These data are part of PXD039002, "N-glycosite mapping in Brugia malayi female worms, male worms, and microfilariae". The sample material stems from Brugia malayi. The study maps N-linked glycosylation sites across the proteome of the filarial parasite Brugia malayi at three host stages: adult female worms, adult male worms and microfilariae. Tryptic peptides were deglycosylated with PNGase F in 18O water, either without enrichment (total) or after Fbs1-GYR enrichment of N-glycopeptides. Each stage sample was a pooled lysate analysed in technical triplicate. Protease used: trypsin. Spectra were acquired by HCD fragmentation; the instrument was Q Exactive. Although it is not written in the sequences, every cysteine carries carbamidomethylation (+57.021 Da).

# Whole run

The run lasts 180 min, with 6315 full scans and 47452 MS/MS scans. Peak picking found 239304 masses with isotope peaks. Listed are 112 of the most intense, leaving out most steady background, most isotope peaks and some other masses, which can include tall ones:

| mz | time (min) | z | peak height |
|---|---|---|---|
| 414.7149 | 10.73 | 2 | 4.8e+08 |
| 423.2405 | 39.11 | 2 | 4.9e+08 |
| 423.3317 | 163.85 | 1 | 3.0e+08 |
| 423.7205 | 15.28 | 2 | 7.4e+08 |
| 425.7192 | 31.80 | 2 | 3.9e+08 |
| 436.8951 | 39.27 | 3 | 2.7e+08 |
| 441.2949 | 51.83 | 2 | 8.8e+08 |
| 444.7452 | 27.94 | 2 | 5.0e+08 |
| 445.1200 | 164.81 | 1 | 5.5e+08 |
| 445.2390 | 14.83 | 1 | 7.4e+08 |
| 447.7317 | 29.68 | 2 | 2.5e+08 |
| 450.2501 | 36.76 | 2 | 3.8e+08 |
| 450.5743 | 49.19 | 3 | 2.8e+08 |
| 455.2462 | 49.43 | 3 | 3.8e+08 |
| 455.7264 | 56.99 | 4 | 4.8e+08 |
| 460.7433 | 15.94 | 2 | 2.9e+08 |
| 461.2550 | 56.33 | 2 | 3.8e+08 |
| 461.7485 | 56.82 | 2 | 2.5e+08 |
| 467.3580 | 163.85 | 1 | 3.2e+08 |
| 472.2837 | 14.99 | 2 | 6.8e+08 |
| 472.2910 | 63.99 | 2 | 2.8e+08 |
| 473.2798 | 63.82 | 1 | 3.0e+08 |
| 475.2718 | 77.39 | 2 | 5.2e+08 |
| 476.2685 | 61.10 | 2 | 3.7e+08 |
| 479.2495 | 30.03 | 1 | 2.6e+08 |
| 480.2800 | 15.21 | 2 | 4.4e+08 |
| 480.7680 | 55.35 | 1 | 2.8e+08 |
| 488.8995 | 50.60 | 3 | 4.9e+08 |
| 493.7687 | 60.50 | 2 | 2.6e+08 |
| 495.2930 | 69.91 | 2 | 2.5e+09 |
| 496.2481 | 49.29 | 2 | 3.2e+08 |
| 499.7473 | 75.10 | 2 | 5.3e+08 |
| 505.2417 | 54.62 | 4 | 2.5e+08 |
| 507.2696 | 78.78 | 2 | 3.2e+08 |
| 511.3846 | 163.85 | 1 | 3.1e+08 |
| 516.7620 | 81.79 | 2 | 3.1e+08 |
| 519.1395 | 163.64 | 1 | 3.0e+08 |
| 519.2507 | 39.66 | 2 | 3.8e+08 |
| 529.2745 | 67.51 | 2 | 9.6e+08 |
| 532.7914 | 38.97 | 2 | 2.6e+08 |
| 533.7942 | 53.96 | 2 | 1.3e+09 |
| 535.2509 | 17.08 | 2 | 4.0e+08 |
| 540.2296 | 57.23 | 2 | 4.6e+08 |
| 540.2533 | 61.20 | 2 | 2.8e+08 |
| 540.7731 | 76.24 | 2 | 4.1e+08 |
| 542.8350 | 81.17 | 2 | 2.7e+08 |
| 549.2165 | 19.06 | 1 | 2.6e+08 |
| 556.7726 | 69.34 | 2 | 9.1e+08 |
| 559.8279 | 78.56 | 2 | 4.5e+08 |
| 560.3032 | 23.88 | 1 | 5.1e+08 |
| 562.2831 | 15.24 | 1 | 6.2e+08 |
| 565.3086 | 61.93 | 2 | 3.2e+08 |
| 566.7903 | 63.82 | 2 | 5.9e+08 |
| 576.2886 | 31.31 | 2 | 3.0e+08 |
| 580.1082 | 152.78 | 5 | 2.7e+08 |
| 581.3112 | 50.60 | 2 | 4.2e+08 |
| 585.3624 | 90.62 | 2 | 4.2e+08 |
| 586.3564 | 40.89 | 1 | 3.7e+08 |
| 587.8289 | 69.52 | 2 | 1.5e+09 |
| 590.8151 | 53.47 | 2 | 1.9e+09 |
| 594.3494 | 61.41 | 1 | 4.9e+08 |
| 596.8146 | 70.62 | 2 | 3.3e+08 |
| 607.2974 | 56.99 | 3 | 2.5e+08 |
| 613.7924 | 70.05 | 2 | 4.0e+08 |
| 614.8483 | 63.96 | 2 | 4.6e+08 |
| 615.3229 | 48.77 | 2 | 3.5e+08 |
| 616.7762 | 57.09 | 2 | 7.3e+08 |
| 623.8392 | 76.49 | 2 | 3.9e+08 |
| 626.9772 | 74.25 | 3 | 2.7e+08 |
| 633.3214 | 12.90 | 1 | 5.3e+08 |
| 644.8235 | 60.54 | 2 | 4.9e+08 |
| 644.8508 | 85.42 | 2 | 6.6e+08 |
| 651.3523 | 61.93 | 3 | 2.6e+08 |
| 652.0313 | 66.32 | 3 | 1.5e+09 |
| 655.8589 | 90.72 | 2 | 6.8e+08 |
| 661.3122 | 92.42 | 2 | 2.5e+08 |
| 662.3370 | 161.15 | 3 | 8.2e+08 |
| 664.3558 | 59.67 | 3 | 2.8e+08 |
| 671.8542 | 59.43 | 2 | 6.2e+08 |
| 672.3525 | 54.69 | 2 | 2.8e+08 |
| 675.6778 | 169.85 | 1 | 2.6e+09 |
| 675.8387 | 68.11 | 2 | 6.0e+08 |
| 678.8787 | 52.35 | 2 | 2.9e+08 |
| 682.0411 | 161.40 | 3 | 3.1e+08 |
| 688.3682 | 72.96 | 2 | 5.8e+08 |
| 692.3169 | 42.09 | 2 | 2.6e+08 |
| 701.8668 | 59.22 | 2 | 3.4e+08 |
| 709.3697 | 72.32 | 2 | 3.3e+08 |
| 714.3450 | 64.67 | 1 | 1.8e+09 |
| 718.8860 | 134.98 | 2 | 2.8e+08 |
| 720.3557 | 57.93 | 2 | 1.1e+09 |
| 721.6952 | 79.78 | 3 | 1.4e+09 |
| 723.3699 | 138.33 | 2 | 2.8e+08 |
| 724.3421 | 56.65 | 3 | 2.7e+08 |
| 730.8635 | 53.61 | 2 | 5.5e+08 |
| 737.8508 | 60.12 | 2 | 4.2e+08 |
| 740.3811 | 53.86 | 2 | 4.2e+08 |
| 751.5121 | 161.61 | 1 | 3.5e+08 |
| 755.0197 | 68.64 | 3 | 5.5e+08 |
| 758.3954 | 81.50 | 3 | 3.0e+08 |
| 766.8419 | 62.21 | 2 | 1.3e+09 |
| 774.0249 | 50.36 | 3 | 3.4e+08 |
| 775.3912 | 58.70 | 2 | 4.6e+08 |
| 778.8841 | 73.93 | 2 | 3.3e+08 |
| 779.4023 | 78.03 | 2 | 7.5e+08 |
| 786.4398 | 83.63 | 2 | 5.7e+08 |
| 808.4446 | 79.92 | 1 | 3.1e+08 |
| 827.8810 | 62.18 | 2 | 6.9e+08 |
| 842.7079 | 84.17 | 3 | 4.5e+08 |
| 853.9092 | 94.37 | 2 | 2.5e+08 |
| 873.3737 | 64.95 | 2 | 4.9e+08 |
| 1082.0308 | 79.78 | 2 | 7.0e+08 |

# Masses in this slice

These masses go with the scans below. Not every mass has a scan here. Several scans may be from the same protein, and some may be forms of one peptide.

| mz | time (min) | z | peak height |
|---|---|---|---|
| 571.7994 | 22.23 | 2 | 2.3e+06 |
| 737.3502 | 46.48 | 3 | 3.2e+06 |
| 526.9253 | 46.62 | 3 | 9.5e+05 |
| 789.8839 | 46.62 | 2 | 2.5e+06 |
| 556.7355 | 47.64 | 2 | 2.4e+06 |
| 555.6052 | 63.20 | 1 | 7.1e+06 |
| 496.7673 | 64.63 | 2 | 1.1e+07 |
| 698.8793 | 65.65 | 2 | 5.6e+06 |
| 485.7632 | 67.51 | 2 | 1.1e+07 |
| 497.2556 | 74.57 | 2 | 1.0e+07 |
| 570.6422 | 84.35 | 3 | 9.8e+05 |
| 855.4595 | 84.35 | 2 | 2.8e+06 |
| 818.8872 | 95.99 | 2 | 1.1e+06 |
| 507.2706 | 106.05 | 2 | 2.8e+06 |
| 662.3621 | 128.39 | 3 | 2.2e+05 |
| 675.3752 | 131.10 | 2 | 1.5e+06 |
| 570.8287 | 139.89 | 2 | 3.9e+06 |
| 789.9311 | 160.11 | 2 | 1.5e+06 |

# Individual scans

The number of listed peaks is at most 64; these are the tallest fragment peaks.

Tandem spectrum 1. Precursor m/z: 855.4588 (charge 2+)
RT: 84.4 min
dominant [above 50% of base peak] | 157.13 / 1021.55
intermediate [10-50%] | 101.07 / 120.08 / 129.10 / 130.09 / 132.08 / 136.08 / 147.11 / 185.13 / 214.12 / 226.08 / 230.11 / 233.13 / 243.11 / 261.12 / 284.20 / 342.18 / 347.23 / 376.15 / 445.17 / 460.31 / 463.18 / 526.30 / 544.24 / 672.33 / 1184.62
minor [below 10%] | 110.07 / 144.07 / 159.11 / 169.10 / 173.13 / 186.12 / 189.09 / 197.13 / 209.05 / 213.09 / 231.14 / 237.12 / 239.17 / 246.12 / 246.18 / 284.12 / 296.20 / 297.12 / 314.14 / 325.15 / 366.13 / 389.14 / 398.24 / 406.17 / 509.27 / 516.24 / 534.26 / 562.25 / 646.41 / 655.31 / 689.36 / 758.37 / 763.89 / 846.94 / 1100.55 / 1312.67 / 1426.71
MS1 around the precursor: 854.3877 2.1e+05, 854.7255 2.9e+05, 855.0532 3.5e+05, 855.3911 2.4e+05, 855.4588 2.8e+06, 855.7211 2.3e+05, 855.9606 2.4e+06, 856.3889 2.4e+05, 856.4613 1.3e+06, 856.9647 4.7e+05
Ranked matches:
  ALVNQYPYDSVLTVK - 99%
Ion assignments: 147.11 (y1), 246.18 (y2), 347.23 (y3), 460.31 (y4), 646.41 (y6), 1021.55 (y9), 1184.62 (y10), 1312.67 (y11), 1426.71 (y12), 185.13 (b2), 284.20 (b3), 398.24 (b4), 526.30 (b5), 689.36 (b6), 129.10 (y1-H2O), 130.09 (y1-NH3), 509.27 (b5-NH3), 672.33 (b6-NH3), 157.13 (a2), 846.94 (parent-NH3²⁺), 186.12 (int VN-CO), 214.12 (int VN), 233.13 (int YP-CO), 243.11 (int NQ), 261.12 (int YP), 342.18 (int VNQ), 366.13 (int YDS), 376.15 (int PYD), 406.17 (int NQY), 463.18 (int PYDS), 562.25 (int PYDSV), 101.07 (imm(Q)), 136.08 (imm(Y))

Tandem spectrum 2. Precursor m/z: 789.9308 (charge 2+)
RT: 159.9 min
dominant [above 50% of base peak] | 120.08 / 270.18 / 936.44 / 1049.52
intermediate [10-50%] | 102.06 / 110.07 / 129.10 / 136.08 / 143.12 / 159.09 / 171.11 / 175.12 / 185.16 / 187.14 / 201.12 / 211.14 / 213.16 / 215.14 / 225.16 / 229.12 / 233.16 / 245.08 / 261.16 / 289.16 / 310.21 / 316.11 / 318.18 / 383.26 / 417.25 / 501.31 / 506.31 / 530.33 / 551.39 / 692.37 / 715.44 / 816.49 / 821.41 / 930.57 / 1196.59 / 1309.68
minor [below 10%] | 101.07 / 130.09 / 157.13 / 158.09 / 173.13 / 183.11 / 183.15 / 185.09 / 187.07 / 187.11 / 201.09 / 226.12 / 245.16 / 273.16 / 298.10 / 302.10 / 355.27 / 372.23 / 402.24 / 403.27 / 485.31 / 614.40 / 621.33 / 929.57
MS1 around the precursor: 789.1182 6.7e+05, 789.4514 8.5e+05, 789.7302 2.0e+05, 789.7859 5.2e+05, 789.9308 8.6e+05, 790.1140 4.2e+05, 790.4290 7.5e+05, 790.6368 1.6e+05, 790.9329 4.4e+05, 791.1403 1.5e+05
Ranked matches:
  GLVLFIDEADAFLR - 99%
Ion assignments: 175.12 (y1), 506.31 (y4), 621.33 (y5), 692.37 (y6), 821.41 (y7), 936.44 (y8), 1049.52 (y9), 1196.59 (y10), 1309.68 (y11), 171.11 (b2), 270.18 (b3), 383.26 (b4), 530.33 (b5), 158.09 (y1-NH3), 143.12 (a2), 355.27 (a4), 185.16 (int LV-CO), 187.07 (int AD), 201.09 (int EA), 201.12 (int ID-CO), 213.16 (int LV), 229.12 (int ID), 233.16 (int LF-CO), 245.08 (int DE), 261.16 (int LF), 298.10 (int DEA-H2O), 316.11 (int DEA), 102.06 (imm(E)), 120.08 (imm(F))
Probably mixed in: KPIVIVAEDVDGEALTTLVLNR, 3+, precursor 789.12. Ions: 289.16 (y2), 402.24 (y3), 501.31 (y4), 551.39 (b5), 614.40 (y5), 715.44 (y6), 816.49 (y7), 929.57 (y8)

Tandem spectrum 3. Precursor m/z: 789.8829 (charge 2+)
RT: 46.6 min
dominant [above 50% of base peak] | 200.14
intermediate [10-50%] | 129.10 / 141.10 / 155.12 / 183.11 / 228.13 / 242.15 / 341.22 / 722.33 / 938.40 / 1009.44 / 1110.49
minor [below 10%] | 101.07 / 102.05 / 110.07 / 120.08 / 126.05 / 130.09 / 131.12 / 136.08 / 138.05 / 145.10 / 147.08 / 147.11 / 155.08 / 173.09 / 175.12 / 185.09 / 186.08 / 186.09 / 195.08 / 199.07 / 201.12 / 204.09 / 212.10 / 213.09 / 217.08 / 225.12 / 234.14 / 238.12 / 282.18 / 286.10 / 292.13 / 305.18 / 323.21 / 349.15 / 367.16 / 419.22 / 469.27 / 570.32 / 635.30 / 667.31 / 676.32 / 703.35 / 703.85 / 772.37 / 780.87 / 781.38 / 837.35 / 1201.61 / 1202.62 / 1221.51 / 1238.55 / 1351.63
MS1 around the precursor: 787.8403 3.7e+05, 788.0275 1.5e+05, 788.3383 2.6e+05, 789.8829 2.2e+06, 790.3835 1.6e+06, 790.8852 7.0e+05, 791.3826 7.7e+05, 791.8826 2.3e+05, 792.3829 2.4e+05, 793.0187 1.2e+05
Ranked matches:
  NILQTATDSSENASK - 99%
Ion assignments: 147.11 (y1), 234.14 (y2), 305.18 (y3), 419.22 (y4), 635.30 (y6), 722.33 (y7), 837.35 (y8), 938.40 (y9), 1009.44 (y10), 1110.49 (y11), 1238.55 (y12), 1351.63 (y13), 676.32 (y13²⁺), 228.13 (b2), 341.22 (b3), 469.27 (b4), 570.32 (b5), 129.10 (y1-H2O), 130.09 (y1-NH3), 1221.51 (y12-NH3), 667.31 (y13-H2O²⁺), 323.21 (b3-H2O), 200.14 (a2), 780.87 (parent-H2O²⁺), 145.10 (int TA-CO), 155.08 (int TA-H2O), 173.09 (int TA), 186.09 (int NA), 199.07 (int TD-H2O), 217.08 (int TD), 242.15 (int LQ), 101.07 (imm(Q)), 102.05 (imm(E)), 781.38 (parent-H2O²⁺ isotope)

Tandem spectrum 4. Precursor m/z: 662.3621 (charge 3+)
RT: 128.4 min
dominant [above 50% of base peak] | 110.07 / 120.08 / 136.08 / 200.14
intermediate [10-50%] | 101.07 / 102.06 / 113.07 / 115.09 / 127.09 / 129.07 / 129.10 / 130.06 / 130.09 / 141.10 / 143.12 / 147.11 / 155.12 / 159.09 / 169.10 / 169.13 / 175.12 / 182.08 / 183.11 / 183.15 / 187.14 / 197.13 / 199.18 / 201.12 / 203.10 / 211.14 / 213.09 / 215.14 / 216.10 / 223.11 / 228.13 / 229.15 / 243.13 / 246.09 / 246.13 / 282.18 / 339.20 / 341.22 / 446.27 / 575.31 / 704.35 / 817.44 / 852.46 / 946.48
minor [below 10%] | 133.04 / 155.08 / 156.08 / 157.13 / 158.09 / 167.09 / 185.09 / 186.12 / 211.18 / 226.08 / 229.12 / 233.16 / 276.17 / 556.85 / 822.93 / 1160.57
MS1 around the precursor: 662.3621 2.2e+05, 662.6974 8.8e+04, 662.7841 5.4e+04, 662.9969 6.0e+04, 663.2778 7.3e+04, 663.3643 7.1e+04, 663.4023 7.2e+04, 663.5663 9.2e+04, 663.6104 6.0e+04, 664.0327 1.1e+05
Ranked matches:
  NLLFPIQNVEIEEAVTR - 99%
Ion assignments: 175.12 (y1), 276.17 (y2), 446.27 (y4), 575.31 (y5), 704.35 (y6), 817.44 (y7), 946.48 (y8), 822.93 (y14²⁺), 228.13 (b2), 341.22 (b3), 158.09 (y1-NH3), 200.14 (a2), 339.20 (int PIQ), 101.07 (imm(Q)), 102.06 (imm(E)), 120.08 (imm(F))

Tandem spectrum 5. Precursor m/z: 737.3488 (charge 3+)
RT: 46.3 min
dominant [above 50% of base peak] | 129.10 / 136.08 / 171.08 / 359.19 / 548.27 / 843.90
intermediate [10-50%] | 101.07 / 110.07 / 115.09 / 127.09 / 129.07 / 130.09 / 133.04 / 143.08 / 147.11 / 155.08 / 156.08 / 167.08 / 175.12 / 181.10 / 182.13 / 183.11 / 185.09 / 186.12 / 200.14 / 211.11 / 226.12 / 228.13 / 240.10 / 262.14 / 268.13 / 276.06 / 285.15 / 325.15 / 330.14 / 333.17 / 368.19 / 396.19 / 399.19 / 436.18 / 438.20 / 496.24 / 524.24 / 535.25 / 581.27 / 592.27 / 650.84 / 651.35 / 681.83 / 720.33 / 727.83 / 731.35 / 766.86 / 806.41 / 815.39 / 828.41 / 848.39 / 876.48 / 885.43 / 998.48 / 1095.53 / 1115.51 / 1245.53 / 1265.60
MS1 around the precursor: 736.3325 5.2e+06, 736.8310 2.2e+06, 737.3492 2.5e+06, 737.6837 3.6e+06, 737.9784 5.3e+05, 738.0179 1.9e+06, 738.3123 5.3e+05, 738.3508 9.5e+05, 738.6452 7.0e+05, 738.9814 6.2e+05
Ranked matches:
  GAP(+15.99)GPQGPP(+15.99)GPP(+15.99)GPP(+15.99)GPP(+15.99)GLDGEK - 65%
  GAPGP(+15.99)QGPP(+15.99)GPP(+15.99)GPP(+15.99)GPP(+15.99)GLDGEK - 10%
Ion assignments (best match): 147.11 (y1), 333.17 (y3), 731.35 (y7), 828.41 (y8), 885.43 (y9), 998.48 (y10), 1095.53 (y11), 548.27 (y11²⁺), 1265.60 (y13), 681.83 (y14²⁺), 766.86 (y16²⁺), 815.39 (y17²⁺), 843.90 (y18²⁺), 129.07 (b2), 396.19 (b5), 524.24 (b6), 581.27 (b7), 848.39 (b10), 1115.51 (b13), 129.10 (y1-H2O), 130.09 (y1-NH3), 101.07 (a2), 368.19 (a5), 268.13 (int P(+15.99)GP), 325.15 (int GPP(+15.99)G), 399.19 (int P(+15.99)GLD), 438.20 (int P(+15.99)GPP(+15.99)G), 496.24 (int PP(+15.99)GLD), 535.25 (int PP(+15.99)GPP(+15.99)G)

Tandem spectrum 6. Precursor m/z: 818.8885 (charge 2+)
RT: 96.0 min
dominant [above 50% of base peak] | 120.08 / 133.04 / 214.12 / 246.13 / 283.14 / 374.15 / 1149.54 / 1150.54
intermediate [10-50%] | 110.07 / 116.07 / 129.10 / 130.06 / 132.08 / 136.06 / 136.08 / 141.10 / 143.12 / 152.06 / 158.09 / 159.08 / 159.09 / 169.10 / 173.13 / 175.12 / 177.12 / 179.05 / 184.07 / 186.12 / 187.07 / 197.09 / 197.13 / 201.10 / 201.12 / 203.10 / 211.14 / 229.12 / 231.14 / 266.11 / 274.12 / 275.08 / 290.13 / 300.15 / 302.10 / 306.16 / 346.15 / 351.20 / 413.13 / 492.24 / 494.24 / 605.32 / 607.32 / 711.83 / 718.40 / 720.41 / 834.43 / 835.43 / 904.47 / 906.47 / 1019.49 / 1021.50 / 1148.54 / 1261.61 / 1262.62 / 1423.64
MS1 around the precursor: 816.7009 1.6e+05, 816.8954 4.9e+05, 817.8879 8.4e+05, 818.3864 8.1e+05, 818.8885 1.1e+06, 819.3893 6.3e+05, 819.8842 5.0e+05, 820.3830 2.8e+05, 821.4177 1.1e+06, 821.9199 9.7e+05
Ranked matches:
  VNCIEDADLIWMR isolated at M+2 - 99%
Ion assignments: 175.12 (y1), 306.16 (y2), 492.24 (y3), 605.32 (y4), 718.40 (y5), 904.47 (y7), 1019.49 (y8), 1148.54 (y9), 1261.61 (y10), 214.12 (b2), 374.15 (b3), 158.09 (y1-NH3), 197.09 (b2-NH3), 186.12 (a2), 346.15 (a3), 300.15 (int ADL), 302.10 (int DAD), 133.04 (imm(C(cam))), 159.09 (imm(W)), 1149.54 (y9 isotope), 1150.54 (y9 2nd isotope), 1262.62 (y10 isotope)

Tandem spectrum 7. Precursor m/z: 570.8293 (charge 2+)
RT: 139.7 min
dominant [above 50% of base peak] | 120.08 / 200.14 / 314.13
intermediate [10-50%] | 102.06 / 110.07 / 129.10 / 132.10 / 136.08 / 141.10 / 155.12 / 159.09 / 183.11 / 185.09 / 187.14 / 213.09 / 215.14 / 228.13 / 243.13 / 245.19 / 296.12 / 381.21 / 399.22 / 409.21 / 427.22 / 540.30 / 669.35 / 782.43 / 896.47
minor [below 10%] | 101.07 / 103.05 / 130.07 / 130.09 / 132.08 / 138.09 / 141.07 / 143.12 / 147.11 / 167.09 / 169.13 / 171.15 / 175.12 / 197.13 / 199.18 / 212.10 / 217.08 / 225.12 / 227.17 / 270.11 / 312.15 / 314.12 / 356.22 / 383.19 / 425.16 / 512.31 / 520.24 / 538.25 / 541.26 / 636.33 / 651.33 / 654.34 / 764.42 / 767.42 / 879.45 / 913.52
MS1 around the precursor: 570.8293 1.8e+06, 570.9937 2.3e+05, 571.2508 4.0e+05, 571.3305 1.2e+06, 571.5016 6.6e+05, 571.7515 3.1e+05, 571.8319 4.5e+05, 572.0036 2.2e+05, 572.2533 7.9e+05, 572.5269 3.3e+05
Ranked matches:
  NIPDTLIELI - 99%
Ion assignments: 132.10 (y1), 245.19 (y2), 913.52 (y8), 228.13 (b2), 541.26 (b5), 654.34 (b6), 767.42 (b7), 896.47 (b8), 227.17 (y2-H2O), 356.22 (y3-H2O), 636.33 (b6-H2O), 879.45 (b8-NH3), 200.14 (a2), 296.12 (int PDT-H2O), 314.13 (int PDT), 427.22 (int IPDT), 540.30 (int PDTLI), 669.35 (int PDTLIE), 102.06 (imm(E))

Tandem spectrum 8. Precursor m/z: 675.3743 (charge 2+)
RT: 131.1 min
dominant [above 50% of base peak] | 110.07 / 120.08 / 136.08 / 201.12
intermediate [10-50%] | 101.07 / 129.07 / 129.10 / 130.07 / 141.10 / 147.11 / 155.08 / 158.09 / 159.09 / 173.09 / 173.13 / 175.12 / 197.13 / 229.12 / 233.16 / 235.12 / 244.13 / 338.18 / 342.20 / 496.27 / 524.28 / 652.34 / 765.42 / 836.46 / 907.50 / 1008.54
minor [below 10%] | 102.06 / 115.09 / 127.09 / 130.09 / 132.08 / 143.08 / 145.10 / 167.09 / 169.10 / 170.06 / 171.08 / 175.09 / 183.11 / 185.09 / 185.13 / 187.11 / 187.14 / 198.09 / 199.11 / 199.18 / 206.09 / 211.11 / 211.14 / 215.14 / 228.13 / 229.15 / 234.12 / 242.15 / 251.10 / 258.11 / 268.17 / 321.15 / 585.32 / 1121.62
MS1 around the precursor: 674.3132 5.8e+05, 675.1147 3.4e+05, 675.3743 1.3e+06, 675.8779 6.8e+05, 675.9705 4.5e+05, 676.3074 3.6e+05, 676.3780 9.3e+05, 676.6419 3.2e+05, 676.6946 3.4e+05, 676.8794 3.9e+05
Ranked matches:
  DLLTAAIQSVYR - 99%
Ion assignments: 175.12 (y1), 338.18 (y2), 524.28 (y4), 652.34 (y5), 765.42 (y6), 836.46 (y7), 907.50 (y8), 1008.54 (y9), 1121.62 (y10), 229.12 (b2), 342.20 (b3), 585.32 (b6), 158.09 (y1-NH3), 321.15 (y2-NH3), 211.11 (b2-H2O), 496.27 (b5-H2O), 201.12 (a2), 115.09 (int AA-CO), 143.08 (int AA), 145.10 (int TA-CO), 155.08 (int TA-H2O), 169.10 (int SV-H2O), 173.09 (int TA), 185.13 (int AI), 187.11 (int SV), 187.14 (int LT-CO), 197.13 (int LT-H2O), 215.14 (int LT), 242.15 (int IQ), 244.13 (int TAA), 101.07 (imm(Q)), 136.08 (imm(Y))

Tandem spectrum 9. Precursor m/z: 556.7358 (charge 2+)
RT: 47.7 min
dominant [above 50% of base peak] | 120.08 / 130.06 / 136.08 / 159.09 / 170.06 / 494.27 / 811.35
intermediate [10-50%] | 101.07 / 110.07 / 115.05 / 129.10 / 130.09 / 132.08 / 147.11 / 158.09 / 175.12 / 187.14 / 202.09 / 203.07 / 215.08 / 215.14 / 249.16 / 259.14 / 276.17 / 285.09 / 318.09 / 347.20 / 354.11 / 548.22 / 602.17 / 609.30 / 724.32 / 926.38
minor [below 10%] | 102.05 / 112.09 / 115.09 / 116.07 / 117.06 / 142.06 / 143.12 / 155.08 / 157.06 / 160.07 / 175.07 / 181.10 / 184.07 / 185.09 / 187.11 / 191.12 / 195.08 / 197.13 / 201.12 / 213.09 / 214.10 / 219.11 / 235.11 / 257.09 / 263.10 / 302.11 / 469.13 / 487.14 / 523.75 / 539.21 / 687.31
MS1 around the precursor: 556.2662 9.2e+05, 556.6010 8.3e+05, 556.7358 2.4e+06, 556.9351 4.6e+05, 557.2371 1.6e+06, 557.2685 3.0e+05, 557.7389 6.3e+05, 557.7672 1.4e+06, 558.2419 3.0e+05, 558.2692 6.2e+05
Ranked matches:
  WDSDDFATR - 99%
Ion assignments: 175.12 (y1), 276.17 (y2), 347.20 (y3), 494.27 (y4), 609.30 (y5), 724.32 (y6), 811.35 (y7), 926.38 (y8), 302.11 (b2), 158.09 (y1-NH3), 259.14 (y2-NH3), 548.22 (parent-NH3²⁺), 318.09 (int DSD), 112.09 (imm(R-NH3)), 120.08 (imm(F)), 159.09 (imm(W))

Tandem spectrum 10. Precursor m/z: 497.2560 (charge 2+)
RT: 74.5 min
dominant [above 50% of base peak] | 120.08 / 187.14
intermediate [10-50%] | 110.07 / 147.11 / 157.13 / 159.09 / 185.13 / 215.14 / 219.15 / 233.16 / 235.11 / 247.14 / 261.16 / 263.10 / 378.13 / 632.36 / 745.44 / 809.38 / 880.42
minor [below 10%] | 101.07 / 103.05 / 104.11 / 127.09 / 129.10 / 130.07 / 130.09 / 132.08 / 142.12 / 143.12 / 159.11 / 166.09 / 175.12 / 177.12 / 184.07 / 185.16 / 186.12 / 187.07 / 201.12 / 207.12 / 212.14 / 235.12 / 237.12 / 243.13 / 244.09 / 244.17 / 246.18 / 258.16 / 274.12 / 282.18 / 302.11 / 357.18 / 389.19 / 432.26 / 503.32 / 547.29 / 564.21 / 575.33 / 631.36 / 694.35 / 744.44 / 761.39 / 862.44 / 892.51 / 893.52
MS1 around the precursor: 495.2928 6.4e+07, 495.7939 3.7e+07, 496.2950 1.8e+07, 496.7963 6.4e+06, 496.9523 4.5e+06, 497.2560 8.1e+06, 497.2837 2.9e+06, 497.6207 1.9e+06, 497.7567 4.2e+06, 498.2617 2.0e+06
Ranked matches:
  LADFDWVK - 99%
Ion assignments: 147.11 (y1), 246.18 (y2), 432.26 (y3), 547.29 (y4), 694.35 (y5), 809.38 (y6), 880.42 (y7), 185.13 (b2), 129.10 (y1-H2O), 130.09 (y1-NH3), 157.13 (a2), 378.13 (int DFD), 564.21 (int DFDW), 120.08 (imm(F)), 159.09 (imm(W))

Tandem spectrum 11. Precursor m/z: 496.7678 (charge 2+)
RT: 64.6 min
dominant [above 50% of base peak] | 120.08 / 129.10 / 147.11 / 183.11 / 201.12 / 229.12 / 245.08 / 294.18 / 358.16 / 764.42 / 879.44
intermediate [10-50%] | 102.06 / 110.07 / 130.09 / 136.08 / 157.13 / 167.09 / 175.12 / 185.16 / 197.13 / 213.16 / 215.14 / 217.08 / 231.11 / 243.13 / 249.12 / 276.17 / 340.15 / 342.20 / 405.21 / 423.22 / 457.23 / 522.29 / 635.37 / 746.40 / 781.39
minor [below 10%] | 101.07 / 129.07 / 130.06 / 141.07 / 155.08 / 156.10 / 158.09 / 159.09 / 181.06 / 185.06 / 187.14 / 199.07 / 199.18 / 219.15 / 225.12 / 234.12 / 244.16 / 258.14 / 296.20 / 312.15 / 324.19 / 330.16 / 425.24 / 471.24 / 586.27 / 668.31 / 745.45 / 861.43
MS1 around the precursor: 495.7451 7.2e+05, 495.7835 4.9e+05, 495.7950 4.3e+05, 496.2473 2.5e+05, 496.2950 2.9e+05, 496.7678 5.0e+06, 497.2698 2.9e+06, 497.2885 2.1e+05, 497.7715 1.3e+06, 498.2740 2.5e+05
Ranked matches:
  LDELVEFK - 99%
Ion assignments: 147.11 (y1), 294.18 (y2), 423.22 (y3), 522.29 (y4), 635.37 (y5), 764.42 (y6), 879.44 (y7), 229.12 (b2), 358.16 (b3), 471.24 (b4), 129.10 (y1-H2O), 130.09 (y1-NH3), 276.17 (y2-H2O), 405.21 (y3-H2O), 746.40 (y6-H2O), 861.43 (y7-H2O), 340.15 (b3-H2O), 201.12 (a2), 330.16 (a3), 185.16 (int LV-CO), 213.16 (int LV), 215.14 (int EL-CO), 217.08 (int DE-CO), 225.12 (int EL-H2O), 243.13 (int EL), 245.08 (int DE), 324.19 (int ELV-H2O), 342.20 (int ELV), 457.23 (int DELV), 102.06 (imm(E)), 120.08 (imm(F))

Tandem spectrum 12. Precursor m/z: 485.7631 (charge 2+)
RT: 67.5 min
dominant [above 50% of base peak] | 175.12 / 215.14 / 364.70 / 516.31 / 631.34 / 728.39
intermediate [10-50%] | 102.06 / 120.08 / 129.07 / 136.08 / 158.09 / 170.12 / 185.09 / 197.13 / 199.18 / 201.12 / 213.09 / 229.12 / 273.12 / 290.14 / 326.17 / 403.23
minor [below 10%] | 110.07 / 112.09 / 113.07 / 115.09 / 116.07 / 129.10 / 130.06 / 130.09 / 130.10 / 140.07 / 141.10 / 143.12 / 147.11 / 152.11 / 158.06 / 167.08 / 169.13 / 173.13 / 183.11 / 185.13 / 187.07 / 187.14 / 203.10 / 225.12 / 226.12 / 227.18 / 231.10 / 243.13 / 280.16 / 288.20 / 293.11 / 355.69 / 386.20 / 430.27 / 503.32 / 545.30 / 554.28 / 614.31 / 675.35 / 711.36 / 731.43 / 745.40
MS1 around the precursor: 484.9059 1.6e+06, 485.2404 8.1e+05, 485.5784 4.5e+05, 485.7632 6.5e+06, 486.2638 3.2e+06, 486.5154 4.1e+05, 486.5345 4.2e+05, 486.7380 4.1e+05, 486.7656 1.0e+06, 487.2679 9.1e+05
Ranked matches:
  EIPDLLDR - 99%
Ion assignments: 175.12 (y1), 290.14 (y2), 403.23 (y3), 516.31 (y4), 631.34 (y5), 728.39 (y6), 364.70 (y6²⁺), 243.13 (b2), 158.09 (y1-NH3), 273.12 (y2-NH3), 386.20 (y3-NH3), 614.31 (y5-NH3), 711.36 (y6-NH3), 355.69 (y6-H2O²⁺), 225.12 (b2-H2O), 102.06 (a1), 215.14 (a2), 185.09 (int PD-CO), 199.18 (int LL-CO), 201.12 (int DL-CO), 213.09 (int PD), 227.18 (int LL), 229.12 (int DL), 326.17 (int IPD), 554.28 (int PDLLD), 112.09 (imm(R-NH3))

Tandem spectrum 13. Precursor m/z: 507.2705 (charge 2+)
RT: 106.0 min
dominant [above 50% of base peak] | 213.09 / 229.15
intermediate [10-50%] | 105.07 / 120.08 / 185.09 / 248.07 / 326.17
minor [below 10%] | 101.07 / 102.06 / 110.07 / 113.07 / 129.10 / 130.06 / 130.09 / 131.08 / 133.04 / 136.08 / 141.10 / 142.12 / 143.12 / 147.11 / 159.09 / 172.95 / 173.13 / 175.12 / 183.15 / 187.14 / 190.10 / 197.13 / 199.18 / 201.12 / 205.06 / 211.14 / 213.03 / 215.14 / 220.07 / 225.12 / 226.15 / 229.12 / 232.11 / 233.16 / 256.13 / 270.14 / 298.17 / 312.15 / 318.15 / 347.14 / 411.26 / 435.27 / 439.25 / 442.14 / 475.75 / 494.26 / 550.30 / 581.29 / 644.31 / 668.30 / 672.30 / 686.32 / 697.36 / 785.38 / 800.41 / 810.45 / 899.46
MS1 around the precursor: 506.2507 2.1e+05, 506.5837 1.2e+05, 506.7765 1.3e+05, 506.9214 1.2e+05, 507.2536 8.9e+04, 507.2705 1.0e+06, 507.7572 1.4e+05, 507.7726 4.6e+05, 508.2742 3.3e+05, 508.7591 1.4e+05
Ranked matches:
  SCVPDILPL - 90%
Ion assignments: 229.15 (y2), 248.07 (b2), 347.14 (b3), 672.30 (b6), 785.38 (b7), 211.14 (y2-H2O), 220.07 (a2), 644.31 (a6), 312.15 (int VPD), 326.17 (int PDI), 439.25 (int PDIL), 133.04 (imm(C(cam)))

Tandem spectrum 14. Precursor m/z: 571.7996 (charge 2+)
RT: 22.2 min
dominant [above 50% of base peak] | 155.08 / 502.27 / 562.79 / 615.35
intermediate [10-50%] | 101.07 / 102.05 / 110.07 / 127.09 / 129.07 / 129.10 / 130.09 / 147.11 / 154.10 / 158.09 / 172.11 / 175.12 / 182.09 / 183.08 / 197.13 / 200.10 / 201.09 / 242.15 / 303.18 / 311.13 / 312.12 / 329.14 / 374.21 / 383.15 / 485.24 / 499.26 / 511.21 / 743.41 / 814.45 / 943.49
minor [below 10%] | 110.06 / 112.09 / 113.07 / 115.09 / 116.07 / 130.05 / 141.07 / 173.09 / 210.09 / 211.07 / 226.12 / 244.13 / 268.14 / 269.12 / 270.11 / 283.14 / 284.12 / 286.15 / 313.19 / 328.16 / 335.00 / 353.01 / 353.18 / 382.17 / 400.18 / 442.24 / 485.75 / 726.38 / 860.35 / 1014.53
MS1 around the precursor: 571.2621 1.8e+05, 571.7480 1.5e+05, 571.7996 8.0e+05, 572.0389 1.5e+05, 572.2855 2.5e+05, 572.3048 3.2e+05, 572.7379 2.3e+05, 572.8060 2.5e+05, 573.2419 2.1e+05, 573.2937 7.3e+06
Ranked matches:
  QAEAQIQAQR - 99%
Ion assignments: 175.12 (y1), 303.18 (y2), 374.21 (y3), 502.27 (y4), 615.35 (y5), 743.41 (y6), 814.45 (y7), 943.49 (y8), 1014.53 (y9), 200.10 (b2), 329.14 (b3), 400.18 (b4), 158.09 (y1-NH3), 286.15 (y2-NH3), 485.24 (y4-NH3), 726.38 (y6-NH3), 182.09 (b2-H2O), 183.08 (b2-NH3), 311.13 (b3-H2O), 312.12 (b3-NH3), 382.17 (b4-H2O), 383.15 (b4-NH3), 511.21 (b5-NH3), 101.07 (a1), 172.11 (a2), 562.79 (parent-H2O²⁺), 173.09 (int AE-CO), 201.09 (int AE), 242.15 (int QI), 313.19 (int AQI), 328.16 (int QAQ), 102.05 (imm(E)), 112.09 (imm(R-NH3))

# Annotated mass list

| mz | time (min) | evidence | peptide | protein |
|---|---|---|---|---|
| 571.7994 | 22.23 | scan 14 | QAEAQIQAQR | Bma-atad-3 |
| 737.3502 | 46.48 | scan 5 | GAP(+15.99)GPQGPP(+15.99)GPP(+15.99)GPP(+15.99)GPP(+15.99)GLDGEK (uncertain) | Bm1714 (A0A0K0J2R7), if the peptide is right |
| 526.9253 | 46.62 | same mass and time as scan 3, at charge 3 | NILQTATDSSENASK | Bma-atad-3 |
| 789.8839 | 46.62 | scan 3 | NILQTATDSSENASK | Bma-atad-3 |
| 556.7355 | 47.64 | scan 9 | WDSDDFATR | Bma-ttll-12 |
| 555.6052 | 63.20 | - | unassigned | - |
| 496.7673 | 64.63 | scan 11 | LDELVEFK | Bma-atad-3 |
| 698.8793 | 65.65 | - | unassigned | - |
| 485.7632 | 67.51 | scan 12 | EIPDLLDR | Bma-ttll-12 |
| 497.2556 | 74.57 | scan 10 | LADFDWVK | Bma-atad-3 |
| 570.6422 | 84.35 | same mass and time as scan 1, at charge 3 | ALVNQYPYDSVLTVK | Bma-ttll-12 |
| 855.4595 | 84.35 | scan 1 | ALVNQYPYDSVLTVK | Bma-ttll-12 |
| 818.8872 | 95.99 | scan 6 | VNCIEDADLIWMR isolated at M+2 | Bma-ttll-12 |
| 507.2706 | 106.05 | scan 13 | SCVPDILPL | Bma-ttll-12 |
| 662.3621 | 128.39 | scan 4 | NLLFPIQNVEIEEAVTR | Bma-ttll-12 |
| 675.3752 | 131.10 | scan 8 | DLLTAAIQSVYR | Bma-ttll-12 |
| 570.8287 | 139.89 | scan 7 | NIPDTLIELI | Bma-ttll-12 |
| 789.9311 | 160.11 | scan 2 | GLVLFIDEADAFLR | Bma-atad-3 |

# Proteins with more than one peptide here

- Scans 1, 4, 6, 7, 8, 9, 12 and 13: 8 peptides of BMA-TTLL-12 (Bma-ttll-12, A0A0K0J8I0). These scans cover residues 100-107, 285-301, 346-354, 391-403, 419-445, 663-671 and 709-718 of its 718 residues.
- Scans 2, 3, 10, 11 and 14: 5 peptides of BMA-ATAD-3, isoform a (Bma-atad-3, A0A1P6C0U4). These scans cover residues 19-33, 94-103, 404-417, 466-473 and 507-514 of its 605 residues.